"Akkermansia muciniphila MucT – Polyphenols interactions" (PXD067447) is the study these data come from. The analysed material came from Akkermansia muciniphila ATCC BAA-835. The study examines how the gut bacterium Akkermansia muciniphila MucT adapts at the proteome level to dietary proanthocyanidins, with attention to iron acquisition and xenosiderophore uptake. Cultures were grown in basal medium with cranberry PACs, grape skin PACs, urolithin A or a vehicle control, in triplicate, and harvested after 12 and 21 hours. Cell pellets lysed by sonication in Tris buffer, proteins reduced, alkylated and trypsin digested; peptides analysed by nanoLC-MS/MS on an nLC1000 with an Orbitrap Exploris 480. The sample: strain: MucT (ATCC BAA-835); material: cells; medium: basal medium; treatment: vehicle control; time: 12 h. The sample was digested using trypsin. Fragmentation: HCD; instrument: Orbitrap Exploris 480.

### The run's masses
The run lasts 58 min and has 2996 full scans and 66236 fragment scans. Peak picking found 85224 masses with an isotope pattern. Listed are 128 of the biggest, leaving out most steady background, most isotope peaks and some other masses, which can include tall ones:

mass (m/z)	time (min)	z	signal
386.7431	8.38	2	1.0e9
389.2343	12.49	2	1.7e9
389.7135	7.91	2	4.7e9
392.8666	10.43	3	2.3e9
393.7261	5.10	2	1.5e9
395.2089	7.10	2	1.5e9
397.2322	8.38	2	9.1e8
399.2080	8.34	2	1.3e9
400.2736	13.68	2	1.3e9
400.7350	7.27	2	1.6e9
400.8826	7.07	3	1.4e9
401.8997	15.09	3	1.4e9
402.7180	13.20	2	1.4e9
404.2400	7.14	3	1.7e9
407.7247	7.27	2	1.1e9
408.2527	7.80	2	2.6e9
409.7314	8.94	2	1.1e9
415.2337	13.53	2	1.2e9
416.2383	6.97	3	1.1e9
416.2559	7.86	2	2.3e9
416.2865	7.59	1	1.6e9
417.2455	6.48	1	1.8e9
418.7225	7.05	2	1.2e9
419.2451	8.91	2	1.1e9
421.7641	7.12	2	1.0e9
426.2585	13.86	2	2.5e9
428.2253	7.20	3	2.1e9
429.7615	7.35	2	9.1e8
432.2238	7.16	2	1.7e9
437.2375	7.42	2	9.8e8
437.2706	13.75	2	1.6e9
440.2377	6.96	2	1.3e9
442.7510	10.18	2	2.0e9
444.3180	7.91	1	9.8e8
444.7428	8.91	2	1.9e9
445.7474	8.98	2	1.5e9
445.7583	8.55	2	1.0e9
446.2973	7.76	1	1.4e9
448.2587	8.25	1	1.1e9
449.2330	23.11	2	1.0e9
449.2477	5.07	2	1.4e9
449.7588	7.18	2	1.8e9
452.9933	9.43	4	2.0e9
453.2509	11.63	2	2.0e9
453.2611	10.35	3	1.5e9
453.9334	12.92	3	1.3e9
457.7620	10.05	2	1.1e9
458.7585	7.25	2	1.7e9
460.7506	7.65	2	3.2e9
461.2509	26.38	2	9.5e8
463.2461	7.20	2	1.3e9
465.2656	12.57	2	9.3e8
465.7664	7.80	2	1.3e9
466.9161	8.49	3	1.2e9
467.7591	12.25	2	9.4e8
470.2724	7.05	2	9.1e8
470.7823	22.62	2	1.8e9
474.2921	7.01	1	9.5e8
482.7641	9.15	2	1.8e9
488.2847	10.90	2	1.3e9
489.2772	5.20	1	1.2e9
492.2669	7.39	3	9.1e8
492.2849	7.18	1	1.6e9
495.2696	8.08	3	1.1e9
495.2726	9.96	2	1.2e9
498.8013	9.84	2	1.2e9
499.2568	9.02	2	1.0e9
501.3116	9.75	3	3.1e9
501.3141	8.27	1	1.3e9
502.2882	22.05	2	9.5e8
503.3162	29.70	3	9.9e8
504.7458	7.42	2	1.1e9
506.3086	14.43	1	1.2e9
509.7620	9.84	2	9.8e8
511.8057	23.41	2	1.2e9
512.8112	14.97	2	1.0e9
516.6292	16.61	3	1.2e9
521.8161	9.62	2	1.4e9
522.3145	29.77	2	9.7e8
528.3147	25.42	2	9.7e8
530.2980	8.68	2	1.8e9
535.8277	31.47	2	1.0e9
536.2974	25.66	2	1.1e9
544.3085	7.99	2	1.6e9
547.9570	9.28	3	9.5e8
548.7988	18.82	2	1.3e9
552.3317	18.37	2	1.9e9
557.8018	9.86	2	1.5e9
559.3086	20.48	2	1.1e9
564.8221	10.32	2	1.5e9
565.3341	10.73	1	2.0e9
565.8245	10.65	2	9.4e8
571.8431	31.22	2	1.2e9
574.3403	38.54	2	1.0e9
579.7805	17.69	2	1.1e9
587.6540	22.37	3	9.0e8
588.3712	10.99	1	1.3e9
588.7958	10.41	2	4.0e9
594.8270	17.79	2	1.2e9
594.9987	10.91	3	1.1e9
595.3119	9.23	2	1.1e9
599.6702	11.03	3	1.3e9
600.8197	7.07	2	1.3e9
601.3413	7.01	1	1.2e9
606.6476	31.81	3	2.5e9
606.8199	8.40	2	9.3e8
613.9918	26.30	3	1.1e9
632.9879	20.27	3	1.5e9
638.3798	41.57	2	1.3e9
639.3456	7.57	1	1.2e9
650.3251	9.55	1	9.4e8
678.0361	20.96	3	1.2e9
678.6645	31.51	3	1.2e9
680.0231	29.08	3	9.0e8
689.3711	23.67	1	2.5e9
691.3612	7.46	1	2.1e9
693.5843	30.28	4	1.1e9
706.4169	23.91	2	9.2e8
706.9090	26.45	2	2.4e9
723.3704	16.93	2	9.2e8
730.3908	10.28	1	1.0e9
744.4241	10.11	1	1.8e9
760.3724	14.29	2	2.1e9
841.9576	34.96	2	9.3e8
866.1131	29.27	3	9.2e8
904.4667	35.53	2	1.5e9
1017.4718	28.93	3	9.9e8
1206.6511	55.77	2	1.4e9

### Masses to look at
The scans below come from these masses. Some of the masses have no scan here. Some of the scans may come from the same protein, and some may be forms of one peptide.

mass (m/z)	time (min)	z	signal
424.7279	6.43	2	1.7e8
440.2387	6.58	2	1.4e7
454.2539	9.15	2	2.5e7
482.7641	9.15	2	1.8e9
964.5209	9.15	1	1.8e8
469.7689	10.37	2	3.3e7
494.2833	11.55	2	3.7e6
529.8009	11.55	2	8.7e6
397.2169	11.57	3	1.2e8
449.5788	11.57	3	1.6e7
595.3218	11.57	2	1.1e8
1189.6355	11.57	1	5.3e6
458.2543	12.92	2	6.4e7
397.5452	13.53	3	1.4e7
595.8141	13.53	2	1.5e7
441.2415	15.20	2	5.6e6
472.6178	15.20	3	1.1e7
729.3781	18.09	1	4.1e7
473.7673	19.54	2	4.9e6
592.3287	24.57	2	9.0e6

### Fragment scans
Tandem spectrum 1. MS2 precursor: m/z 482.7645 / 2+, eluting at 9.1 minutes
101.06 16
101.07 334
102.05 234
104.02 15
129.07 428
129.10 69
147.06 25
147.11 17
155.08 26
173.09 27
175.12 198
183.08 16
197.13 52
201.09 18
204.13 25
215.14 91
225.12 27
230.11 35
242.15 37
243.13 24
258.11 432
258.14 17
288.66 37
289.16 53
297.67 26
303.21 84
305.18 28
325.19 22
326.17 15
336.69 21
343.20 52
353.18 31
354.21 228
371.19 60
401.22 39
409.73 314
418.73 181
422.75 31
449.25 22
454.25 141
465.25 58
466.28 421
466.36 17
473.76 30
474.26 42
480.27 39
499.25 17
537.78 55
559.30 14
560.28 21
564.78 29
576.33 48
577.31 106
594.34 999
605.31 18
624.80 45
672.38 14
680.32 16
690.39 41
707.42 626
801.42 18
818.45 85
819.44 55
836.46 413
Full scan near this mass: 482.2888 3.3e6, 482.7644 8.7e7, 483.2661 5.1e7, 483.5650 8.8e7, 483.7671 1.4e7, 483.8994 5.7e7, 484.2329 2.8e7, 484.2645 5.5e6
Explained peaks: 175.12 (y1); 303.21 (y2); 466.28 (y3); 594.34 (y4); 297.67 (y4^2); 707.42 (y5); 354.21 (y5^2); 836.46 (y6); 418.73 (y6^2); 454.25 (y7^2); 129.07 (b2); 258.11 (b3); 371.19 (b4); 499.25 (b5); 449.25 (y3-17); 576.33 (y4-18); 577.31 (y4-17); 289.16 (y4-17^2); 690.39 (y5-17); 818.45 (y6-18); 409.73 (y6-18^2); 353.18 (b4-18); 101.07 (a2); 230.11 (a3); 343.20 (a4); 473.76 (precursor-18^2); 173.09 (internal AE-28); 183.08 (internal AE-18); 201.09 (internal AE); 215.14 (internal EI-28); 225.12 (internal EI-18); 242.15 (internal IQ); 243.13 (internal EI); 102.05 (immonium E)
Interpretation: GAEIQYKR
Reliability: 99%

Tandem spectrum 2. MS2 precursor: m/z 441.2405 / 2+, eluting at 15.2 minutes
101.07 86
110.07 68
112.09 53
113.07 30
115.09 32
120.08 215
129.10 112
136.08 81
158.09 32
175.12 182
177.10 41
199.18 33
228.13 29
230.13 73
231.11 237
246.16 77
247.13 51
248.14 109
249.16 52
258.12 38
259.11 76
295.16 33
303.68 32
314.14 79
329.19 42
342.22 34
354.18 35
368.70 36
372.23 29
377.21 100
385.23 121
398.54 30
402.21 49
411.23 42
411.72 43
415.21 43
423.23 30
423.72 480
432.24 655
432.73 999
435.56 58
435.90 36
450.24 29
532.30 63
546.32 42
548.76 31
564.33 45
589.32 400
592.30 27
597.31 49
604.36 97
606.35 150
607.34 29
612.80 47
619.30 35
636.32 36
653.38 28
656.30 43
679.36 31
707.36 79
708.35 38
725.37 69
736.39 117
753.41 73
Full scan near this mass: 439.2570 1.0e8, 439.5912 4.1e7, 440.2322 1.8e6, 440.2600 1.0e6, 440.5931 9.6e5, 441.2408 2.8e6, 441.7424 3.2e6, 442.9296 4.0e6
Explained peaks: 175.12 (y1); 246.16 (y2); 606.35 (y5); 303.68 (y5^2); 753.41 (y6); 377.21 (y6^2); 636.32 (b5); 707.36 (b6); 354.18 (b6^2); 158.09 (y1-17); 385.23 (y3-17); 532.30 (y4-17); 589.32 (y5-17); 295.16 (y5-17^2); 736.39 (y6-17); 368.70 (y6-17^2); 258.12 (b2-18); 259.11 (b2-17); 619.30 (b5-17); 101.07 (a1); 248.14 (a2); 432.24 (precursor-18^2); 432.73 (precursor-17^2); 112.09 (immonium R-17); 120.08 (immonium F)
Interpretation: QFGFRAR
Reliability: 90%

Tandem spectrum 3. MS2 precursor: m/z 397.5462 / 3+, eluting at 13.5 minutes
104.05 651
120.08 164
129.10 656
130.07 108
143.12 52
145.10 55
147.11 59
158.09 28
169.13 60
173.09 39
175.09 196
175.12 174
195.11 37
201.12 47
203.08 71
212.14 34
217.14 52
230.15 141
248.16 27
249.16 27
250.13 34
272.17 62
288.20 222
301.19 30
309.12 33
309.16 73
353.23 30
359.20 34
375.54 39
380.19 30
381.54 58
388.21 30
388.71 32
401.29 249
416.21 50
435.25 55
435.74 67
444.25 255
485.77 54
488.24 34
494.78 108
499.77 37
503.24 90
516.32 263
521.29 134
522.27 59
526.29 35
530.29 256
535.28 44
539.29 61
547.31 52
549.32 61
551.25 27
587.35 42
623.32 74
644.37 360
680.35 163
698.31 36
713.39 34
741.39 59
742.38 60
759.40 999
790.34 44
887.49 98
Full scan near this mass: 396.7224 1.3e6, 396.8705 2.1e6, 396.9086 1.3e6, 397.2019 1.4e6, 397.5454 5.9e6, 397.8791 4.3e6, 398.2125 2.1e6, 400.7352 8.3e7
Explained peaks: 175.12 (y1); 288.20 (y2); 401.29 (y3); 516.32 (y4); 587.35 (y5); 644.37 (y6); 759.40 (y7); 887.49 (y8); 444.25 (y8^2); 494.78 (y9^2); 530.29 (y10^2); 203.08 (b2); 790.34 (b8); 158.09 (y1-17); 741.39 (y7-18); 742.38 (y7-17); 435.25 (y8-18^2); 435.74 (y8-17^2); 485.77 (y9-18^2); 521.29 (y10-18^2); 175.09 (a2); 145.10 (internal AT-28); 173.09 (internal AT); 212.14 (internal TK-18); 230.15 (internal TK); 301.19 (internal ATK); 416.21 (internal ATKN(+0.98)); 104.05 (immonium M)
Interpretation: MATKN(+0.98)GADIIR
Reliability: 99%

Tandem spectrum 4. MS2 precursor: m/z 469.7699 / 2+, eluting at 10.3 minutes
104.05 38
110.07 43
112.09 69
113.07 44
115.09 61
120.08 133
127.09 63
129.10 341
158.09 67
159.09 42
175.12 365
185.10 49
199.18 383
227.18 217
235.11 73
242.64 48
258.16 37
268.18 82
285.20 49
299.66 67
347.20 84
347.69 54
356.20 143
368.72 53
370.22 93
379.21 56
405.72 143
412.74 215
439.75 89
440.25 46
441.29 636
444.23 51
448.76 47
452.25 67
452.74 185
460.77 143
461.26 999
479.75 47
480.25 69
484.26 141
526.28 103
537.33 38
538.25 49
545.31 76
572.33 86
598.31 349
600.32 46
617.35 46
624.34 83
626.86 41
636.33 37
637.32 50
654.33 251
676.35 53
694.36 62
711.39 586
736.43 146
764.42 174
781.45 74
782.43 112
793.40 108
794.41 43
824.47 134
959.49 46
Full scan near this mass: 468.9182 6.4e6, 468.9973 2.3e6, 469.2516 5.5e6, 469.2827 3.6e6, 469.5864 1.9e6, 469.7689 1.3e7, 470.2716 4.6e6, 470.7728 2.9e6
Explained peaks: 175.12 (y1); 379.21 (y3); 526.28 (y4); 654.33 (y5); 405.72 (y6^2); 285.20 (b2); 617.35 (b5); 764.42 (b6); 158.09 (y1-17); 637.32 (y5-17); 793.40 (y6-17); 268.18 (b2-17); 600.32 (b5-17); 736.43 (a6); 460.77 (precursor-18^2); 461.26 (precursor-17^2); 112.09 (immonium R-17); 120.08 (immonium F)
Interpretation: KRQFGFR
Reliability: 99%

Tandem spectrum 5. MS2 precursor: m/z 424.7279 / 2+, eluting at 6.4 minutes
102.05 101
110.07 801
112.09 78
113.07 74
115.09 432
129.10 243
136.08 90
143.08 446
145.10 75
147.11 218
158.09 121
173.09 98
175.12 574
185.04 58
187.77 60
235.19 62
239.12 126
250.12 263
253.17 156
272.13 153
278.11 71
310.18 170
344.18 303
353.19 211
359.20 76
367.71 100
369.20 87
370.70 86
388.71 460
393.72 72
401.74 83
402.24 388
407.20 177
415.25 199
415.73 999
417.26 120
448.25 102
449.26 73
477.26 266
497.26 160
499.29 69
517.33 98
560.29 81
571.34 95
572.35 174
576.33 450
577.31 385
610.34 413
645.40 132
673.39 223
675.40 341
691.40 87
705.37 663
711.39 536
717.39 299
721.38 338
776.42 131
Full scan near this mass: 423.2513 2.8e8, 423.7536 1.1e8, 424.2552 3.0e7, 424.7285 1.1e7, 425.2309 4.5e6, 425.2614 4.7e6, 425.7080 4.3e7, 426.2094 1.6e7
Explained peaks: 175.12 (y1); 369.20 (y3); 497.26 (y4); 610.34 (y5); 711.39 (y6); 239.12 (b2); 158.09 (y1-17); 415.73 (precursor-18^2); 110.07 (immonium H); 112.09 (immonium R-17)
Interpretation: HTIQHGR
Reliability: 99%

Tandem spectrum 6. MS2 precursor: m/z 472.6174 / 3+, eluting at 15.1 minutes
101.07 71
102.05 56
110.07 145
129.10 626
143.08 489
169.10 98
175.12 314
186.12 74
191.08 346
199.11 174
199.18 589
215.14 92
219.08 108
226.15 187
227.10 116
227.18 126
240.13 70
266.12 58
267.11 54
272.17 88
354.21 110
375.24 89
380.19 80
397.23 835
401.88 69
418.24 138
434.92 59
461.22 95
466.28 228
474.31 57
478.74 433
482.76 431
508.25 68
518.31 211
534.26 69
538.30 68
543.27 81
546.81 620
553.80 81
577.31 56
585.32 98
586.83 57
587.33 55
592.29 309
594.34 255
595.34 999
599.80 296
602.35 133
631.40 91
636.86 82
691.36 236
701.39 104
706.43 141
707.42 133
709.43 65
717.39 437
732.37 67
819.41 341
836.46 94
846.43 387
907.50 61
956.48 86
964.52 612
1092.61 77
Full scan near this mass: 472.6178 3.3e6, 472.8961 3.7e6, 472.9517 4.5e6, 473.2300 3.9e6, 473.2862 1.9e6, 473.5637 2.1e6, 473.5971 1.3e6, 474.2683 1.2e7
Against scan 1, the neutral mass is about 451.32 Da heavier. The peaks in common include that scan's y1, y3, y4, y5, y5^2 and y6. Moved by the same mass: scan 1's b3 to 709.43 (b7 here).
Explained peaks: 175.12 (y1); 466.28 (y3); 594.34 (y4); 707.42 (y5); 354.21 (y5^2); 836.46 (y6); 907.50 (y7); 964.52 (y8); 482.76 (y8^2); 1092.61 (y9); 546.81 (y9^2); 595.34 (y10^2); 397.23 (y10^3); 434.92 (y11^3); 227.18 (b2); 709.43 (b7); 577.31 (y4-17); 538.30 (y9-17^2); 586.83 (y10-17^2); 199.18 (a2); 534.26 (internal EIQY); 101.07 (immonium Q); 102.05 (immonium E)
Interpretation: LLPKGAEIQYKR
Reliability: 99%

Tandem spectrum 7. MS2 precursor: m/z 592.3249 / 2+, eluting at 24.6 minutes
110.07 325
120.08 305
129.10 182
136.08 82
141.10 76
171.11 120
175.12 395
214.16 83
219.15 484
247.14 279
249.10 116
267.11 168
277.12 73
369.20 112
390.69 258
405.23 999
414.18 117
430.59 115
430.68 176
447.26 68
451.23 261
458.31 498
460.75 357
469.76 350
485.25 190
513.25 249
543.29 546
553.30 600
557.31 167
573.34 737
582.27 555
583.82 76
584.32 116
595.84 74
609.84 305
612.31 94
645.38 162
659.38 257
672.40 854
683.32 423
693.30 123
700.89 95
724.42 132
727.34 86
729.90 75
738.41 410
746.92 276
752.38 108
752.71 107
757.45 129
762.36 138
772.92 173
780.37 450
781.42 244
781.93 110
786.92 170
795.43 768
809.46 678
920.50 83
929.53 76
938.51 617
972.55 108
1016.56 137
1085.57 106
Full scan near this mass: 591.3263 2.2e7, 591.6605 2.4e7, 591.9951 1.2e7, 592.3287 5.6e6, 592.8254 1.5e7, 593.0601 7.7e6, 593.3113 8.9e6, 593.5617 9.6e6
Explained peaks: no assignments
Interpretation: unknown

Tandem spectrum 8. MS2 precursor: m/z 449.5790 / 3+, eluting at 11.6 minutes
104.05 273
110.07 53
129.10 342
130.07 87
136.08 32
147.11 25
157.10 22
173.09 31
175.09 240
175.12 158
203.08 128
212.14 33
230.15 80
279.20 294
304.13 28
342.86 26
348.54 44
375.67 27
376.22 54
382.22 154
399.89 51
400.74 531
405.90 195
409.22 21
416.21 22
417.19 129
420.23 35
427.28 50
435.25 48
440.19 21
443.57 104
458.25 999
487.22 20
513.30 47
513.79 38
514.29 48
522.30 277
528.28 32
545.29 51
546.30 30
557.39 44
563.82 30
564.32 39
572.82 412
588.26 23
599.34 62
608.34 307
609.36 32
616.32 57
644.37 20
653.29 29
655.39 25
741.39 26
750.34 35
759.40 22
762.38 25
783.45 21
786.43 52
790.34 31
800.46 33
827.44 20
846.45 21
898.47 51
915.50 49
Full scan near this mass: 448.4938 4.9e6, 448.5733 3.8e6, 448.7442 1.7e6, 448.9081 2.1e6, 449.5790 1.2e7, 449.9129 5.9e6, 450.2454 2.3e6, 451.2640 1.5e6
Relative to scan 3, the neutral mass is about 156.10 Da heavier. The peaks in common include scan 3's b2, b8 and y1. Shifted by that mass, divided by the ion's charge: scan 3's y3 to 557.39 (y4 here), y7 to 915.50 (y8 here), y8^2 to 522.30 (y9^2 here), y9^2 to 572.82 (y10^2 here), y10^2 to 608.34 (y11^2 here).
Explained peaks: 175.12 (y1); 557.39 (y4); 279.20 (y4^2); 400.74 (y7^2); 915.50 (y8); 458.25 (y8^2); 522.30 (y9^2); 348.54 (y9^3); 572.82 (y10^2); 382.22 (y10^3); 608.34 (y11^2); 405.90 (y11^3); 203.08 (b2); 304.13 (b3); 790.34 (b8); 427.28 (y3-17); 655.39 (y5-17); 783.45 (y7-17); 898.47 (y8-17); 513.30 (y9-18^2); 513.79 (y9-17^2); 563.82 (y10-18^2); 564.32 (y10-17^2); 599.34 (y11-18^2); 175.09 (a2); 443.57 (precursor-18^3); 173.09 (internal AT); 212.14 (internal TK-18); 230.15 (internal TK); 416.21 (internal ATKN(+0.98)); 104.05 (immonium M); 514.29 (y9-17^2+i)
Interpretation: MATKN(+0.98)GADIIRR
Reliability: 99%

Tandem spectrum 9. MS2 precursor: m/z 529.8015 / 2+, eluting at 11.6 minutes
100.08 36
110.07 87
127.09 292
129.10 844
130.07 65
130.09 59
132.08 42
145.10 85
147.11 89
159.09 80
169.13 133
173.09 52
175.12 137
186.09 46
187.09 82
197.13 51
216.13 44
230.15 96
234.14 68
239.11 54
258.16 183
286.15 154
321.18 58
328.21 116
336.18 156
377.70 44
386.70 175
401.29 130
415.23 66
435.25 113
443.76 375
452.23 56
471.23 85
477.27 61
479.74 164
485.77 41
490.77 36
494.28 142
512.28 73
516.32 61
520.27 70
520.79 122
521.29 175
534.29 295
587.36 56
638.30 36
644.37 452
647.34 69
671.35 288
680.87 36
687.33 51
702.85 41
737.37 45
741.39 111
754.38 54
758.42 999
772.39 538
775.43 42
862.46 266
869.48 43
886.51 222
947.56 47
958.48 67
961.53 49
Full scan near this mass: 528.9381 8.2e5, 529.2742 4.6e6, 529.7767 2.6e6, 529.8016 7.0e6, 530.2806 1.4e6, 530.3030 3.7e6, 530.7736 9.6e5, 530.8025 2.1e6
Relative to scan 3, this peptide measures about 132.03 Da lighter. Recurring here: scan 3's y1, y3, y4 and y6.
Explained peaks: 175.12 (y1); 401.29 (y3); 516.32 (y4); 644.37 (y6); 758.42 (y7); 886.51 (y8); 443.76 (y8^2); 494.28 (y9^2); 173.09 (b2); 415.23 (b4); 741.39 (y7-17); 869.48 (y8-17); 435.25 (y8-17^2); 485.77 (y9-17^2); 754.38 (b8-17); 145.10 (a2); 521.29 (precursor-17^2)
Interpretation: ATKNGADIIR
Reliability: 99%

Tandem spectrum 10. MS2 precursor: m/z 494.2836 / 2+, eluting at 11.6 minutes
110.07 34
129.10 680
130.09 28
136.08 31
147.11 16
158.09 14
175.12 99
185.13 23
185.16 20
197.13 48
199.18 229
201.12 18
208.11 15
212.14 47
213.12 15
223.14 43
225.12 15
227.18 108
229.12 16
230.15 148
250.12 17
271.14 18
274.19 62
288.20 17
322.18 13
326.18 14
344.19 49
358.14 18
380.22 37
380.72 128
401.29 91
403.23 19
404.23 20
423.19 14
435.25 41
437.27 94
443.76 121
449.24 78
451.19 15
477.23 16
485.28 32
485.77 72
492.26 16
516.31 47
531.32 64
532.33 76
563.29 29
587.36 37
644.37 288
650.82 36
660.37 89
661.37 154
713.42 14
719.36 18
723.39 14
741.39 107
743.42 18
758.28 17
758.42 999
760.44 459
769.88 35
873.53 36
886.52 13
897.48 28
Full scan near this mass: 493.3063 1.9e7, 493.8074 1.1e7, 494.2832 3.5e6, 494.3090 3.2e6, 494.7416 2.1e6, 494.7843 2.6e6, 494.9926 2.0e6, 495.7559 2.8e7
Against scan 9, this peptide measures about 71.04 Da lighter. The two peak together, so the shorter may have broken off the longer in the ion source. The peaks in common include scan 9's y1, y3, y4, y6, y7, y8 and y8^2. Moved by the same mass: that scan's b4 to 344.19 (b3 here).
Explained peaks: 175.12 (y1); 288.20 (y2); 401.29 (y3); 516.31 (y4); 644.37 (y6); 758.42 (y7); 886.52 (y8); 443.76 (y8^2); 230.15 (b2); 344.19 (b3); 158.09 (y1-17); 741.39 (y7-17); 435.25 (y8-17^2); 212.14 (b2-18); 213.12 (b2-17); 326.18 (b3-18); 485.28 (precursor-18^2); 485.77 (precursor-17^2); 199.18 (internal II-28); 201.12 (internal DI-28); 227.18 (internal II); 229.12 (internal DI); 358.14 (internal NGAD)
Interpretation: TKNGADIIR
Reliability: 99%

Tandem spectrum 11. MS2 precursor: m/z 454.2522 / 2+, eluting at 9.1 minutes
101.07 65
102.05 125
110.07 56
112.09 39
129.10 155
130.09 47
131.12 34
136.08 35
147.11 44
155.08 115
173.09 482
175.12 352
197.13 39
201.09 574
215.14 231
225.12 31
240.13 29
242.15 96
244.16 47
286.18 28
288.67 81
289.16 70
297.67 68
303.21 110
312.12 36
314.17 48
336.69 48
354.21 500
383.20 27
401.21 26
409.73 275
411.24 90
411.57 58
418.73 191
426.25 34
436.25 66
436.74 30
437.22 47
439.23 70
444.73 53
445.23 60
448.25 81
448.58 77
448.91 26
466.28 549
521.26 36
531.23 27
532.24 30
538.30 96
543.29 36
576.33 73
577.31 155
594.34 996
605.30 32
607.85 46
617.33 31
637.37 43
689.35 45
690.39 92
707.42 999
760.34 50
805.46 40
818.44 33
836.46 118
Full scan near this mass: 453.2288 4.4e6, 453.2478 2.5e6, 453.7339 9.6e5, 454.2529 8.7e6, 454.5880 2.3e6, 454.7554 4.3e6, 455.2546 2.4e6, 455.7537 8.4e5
Relative to scan 1, this peptide measures about 57.02 Da lighter. The two peak together, so the shorter may have broken off the longer in the ion source. Shared peaks include that scan's y2, y3, y4, y4^2, y5, y5^2, y6 and y6^2. Moved by the same mass: that scan's b3 to 201.09 (b2 here), b4 to 314.17 (b3 here).
Explained peaks: 175.12 (y1); 303.21 (y2); 466.28 (y3); 594.34 (y4); 297.67 (y4^2); 707.42 (y5); 354.21 (y5^2); 836.46 (y6); 418.73 (y6^2); 201.09 (b2); 314.17 (b3); 286.18 (y2-17); 576.33 (y4-18); 577.31 (y4-17); 289.16 (y4-17^2); 690.39 (y5-17); 409.73 (y6-18^2); 173.09 (a2); 242.15 (internal IQ); 101.07 (immonium Q); 102.05 (immonium E); 112.09 (immonium R-17); 136.08 (immonium Y)
Interpretation: AEIQYKR
Reliability: 99%

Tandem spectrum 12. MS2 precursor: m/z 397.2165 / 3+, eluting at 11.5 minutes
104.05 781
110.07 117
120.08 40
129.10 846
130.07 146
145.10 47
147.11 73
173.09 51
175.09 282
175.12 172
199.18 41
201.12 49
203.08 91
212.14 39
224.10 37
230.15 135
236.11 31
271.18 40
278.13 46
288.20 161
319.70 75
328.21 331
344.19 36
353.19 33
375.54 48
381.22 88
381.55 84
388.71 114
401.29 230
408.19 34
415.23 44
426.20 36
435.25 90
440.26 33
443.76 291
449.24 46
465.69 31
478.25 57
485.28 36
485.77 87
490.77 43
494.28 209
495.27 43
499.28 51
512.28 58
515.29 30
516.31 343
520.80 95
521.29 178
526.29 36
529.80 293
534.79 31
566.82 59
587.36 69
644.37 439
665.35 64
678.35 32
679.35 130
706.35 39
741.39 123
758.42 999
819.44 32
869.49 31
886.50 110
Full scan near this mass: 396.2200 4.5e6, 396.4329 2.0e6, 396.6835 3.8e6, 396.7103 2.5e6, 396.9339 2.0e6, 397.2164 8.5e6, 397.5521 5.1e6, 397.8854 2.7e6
Relative to scan 3, this peptide measures about 0.99 Da lighter. Shared peaks include scan 3's b2, y1, y2, y3, y4 and y6. Shifted by that mass, divided by the ion's charge: scan 3's y7 to 758.42, y8 to 886.50, y8^2 to 443.76, y9^2 to 494.28, y10^2 to 529.80.
Explained peaks: 175.12 (y1); 288.20 (y2); 401.29 (y3); 516.31 (y4); 644.37 (y6); 758.42 (y7); 886.50 (y8); 443.76 (y8^2); 494.28 (y9^2); 529.80 (y10^2); 203.08 (b2); 271.18 (y2-17); 741.39 (y7-17); 435.25 (y8-17^2); 485.28 (y9-18^2); 485.77 (y9-17^2); 520.80 (y10-18^2); 521.29 (y10-17^2); 175.09 (a2); 145.10 (internal AT-28); 173.09 (internal AT); 212.14 (internal TK-18); 230.15 (internal TK); 344.19 (internal TKN); 415.23 (internal ATKN); 104.05 (immonium M)
Interpretation: MATKNGADIIR
Reliability: 99%

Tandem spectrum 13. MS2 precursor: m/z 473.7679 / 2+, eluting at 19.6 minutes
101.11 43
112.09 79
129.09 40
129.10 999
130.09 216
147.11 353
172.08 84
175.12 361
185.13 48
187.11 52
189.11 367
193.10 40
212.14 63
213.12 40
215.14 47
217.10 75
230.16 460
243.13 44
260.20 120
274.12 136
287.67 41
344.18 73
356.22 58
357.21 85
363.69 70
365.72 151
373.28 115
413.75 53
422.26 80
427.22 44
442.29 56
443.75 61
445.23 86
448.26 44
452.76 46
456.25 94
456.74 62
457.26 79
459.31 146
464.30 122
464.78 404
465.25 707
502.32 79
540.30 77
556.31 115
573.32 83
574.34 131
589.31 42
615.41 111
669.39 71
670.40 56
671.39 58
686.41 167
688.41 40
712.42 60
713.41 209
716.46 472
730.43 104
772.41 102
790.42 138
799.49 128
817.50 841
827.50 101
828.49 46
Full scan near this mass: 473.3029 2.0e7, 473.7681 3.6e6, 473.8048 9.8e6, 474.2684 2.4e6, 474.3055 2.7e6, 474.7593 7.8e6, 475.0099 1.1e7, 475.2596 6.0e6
Explained peaks: no assignments
Interpretation: unassigned

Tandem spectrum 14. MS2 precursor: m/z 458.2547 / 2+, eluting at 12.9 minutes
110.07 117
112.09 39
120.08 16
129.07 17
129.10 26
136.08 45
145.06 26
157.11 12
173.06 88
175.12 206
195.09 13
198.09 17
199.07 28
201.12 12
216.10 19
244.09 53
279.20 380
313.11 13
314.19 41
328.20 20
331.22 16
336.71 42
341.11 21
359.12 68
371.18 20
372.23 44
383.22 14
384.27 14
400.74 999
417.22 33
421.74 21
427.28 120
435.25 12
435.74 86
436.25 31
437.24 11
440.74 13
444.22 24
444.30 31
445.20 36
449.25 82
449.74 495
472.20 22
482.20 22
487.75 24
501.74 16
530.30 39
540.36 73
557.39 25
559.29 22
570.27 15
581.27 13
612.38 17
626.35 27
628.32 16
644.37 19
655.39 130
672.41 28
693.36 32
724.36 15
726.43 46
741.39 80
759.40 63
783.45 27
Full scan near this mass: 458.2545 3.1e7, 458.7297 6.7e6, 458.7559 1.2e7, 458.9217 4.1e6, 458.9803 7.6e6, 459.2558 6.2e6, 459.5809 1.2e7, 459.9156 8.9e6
Compared with scan 8, the neutral mass is about 431.22 Da lighter. Shared peaks include scan 8's y1, y4, y4^2 and y7^2. Moved by the same mass: scan 8's b8 to 359.12 (b4 here).
Explained peaks: 175.12 (y1); 331.22 (y2); 444.30 (y3); 557.39 (y4); 279.20 (y4^2); 672.41 (y5); 336.71 (y5^2); 372.23 (y6^2); 400.74 (y7^2); 173.06 (b2); 244.09 (b3); 359.12 (b4); 472.20 (b5); 741.39 (b7); 157.11 (y1-18); 314.19 (y2-17); 427.28 (y3-17); 540.36 (y4-17); 655.39 (y5-17); 328.20 (y5-17^2); 726.43 (y6-17); 783.45 (y7-17); 341.11 (b4-18); 724.36 (b7-17); 145.06 (a2); 216.10 (a3); 449.25 (precursor-18^2); 449.74 (precursor-17^2); 129.07 (internal GA); 112.09 (immonium R-17)
Interpretation: N(+0.98)GADIIRR
Reliability: 99%

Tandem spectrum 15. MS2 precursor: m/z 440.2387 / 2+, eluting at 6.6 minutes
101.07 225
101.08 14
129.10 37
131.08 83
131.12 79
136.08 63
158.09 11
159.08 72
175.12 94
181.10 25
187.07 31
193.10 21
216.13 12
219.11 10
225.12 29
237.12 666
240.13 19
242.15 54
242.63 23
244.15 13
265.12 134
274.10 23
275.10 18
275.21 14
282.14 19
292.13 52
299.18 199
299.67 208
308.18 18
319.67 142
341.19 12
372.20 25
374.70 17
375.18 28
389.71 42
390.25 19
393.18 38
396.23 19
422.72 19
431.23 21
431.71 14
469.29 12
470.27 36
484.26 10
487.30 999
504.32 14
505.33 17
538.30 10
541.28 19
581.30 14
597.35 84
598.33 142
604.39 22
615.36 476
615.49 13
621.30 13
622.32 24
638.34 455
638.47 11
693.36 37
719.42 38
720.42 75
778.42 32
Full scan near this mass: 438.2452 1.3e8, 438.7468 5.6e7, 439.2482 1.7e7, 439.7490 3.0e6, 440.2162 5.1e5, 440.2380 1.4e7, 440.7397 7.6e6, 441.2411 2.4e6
Explained peaks: 175.12 (y1); 390.25 (y3); 487.30 (y4); 244.15 (y4^2); 615.36 (y5); 308.18 (y5^2); 778.42 (y6); 389.71 (y6^2); 265.12 (b2); 393.18 (b3); 158.09 (y1-17); 469.29 (y4-18); 470.27 (y4-17); 597.35 (y5-18); 598.33 (y5-17); 299.18 (y5-18^2); 299.67 (y5-17^2); 237.12 (a2); 431.23 (precursor-18^2); 216.13 (internal SK); 292.13 (internal YQ); 101.07 (immonium Q); 136.08 (immonium Y)
Interpretation: TYQPSKR
Reliability: 99%

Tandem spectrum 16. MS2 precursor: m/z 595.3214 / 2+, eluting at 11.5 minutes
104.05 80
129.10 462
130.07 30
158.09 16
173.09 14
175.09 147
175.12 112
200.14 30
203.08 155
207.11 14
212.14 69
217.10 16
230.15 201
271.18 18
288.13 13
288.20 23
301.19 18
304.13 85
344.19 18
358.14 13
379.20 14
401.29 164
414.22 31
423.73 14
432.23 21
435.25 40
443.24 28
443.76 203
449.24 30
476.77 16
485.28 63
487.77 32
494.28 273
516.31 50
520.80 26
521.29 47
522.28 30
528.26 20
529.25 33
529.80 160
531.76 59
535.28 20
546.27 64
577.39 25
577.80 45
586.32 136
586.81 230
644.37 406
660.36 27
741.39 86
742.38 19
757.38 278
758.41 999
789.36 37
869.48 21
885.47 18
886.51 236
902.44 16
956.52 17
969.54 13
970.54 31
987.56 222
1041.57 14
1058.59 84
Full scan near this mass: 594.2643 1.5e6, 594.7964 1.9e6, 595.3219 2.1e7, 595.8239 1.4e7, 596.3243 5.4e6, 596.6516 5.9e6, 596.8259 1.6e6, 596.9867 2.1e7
Same neutral mass as scan 12, in a different charge state and at about the same time. Shared peaks include scan 12's y3, y4, y6, y7, y8, y8^2, y9^2 and y10^2.
Explained peaks: 175.12 (y1); 288.20 (y2); 401.29 (y3); 516.31 (y4); 644.37 (y6); 758.41 (y7); 886.51 (y8); 443.76 (y8^2); 987.56 (y9); 494.28 (y9^2); 1058.59 (y10); 529.80 (y10^2); 203.08 (b2); 304.13 (b3); 432.23 (b4); 546.27 (b5); 789.36 (b8); 902.44 (b9); 158.09 (y1-17); 271.18 (y2-17); 741.39 (y7-17); 869.48 (y8-17); 435.25 (y8-17^2); 969.54 (y9-18); 970.54 (y9-17); 485.28 (y9-18^2); 1041.57 (y10-17); 520.80 (y10-18^2); 521.29 (y10-17^2); 414.22 (b4-18); 528.26 (b5-18); 529.25 (b5-17); 175.09 (a2); 586.32 (precursor-18^2); 586.81 (precursor-17^2); 173.09 (internal AT); 212.14 (internal TK-18); 230.15 (internal TK); 301.19 (internal ATK); 344.19 (internal TKN); 358.14 (internal NGAD); 104.05 (immonium M)
Interpretation: MATKNGADIIR
Reliability: 99%

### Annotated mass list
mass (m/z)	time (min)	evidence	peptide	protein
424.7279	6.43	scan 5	HTIQHGR	rpmH
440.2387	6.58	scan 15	TYQPSKR	rpmH
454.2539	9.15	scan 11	AEIQYKR	rpmH
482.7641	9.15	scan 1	GAEIQYKR	rpmH
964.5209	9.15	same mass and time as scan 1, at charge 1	GAEIQYKR	rpmH
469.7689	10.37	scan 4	KRQFGFR	rpmH
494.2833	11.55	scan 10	TKNGADIIR	rpmH
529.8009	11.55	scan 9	ATKNGADIIR	rpmH
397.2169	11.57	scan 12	MATKNGADIIR	rpmH
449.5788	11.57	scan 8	MATKN(+0.98)GADIIRR	rpmH
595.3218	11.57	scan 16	MATKNGADIIR	rpmH
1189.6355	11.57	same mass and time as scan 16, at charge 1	MATKNGADIIR	rpmH
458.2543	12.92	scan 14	N(+0.98)GADIIRR	rpmH
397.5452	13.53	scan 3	MATKN(+0.98)GADIIR	rpmH
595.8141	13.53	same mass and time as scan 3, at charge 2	MATKN(+0.98)GADIIR	rpmH
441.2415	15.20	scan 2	QFGFRAR	rpmH
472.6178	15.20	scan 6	LLPKGAEIQYKR	rpmH
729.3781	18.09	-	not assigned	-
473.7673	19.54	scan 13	not assigned	-
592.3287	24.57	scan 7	not assigned	-

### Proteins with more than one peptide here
- Scans 1, 2, 3, 4, 5, 6, 8, 9, 10, 11, 12, 14, 15 and 16: 12 peptides of Large ribosomal subunit protein bL34 (rpmH, B2URJ7). These scans cover residues 5-11, 14-34 and 43-61 of its 61 residues.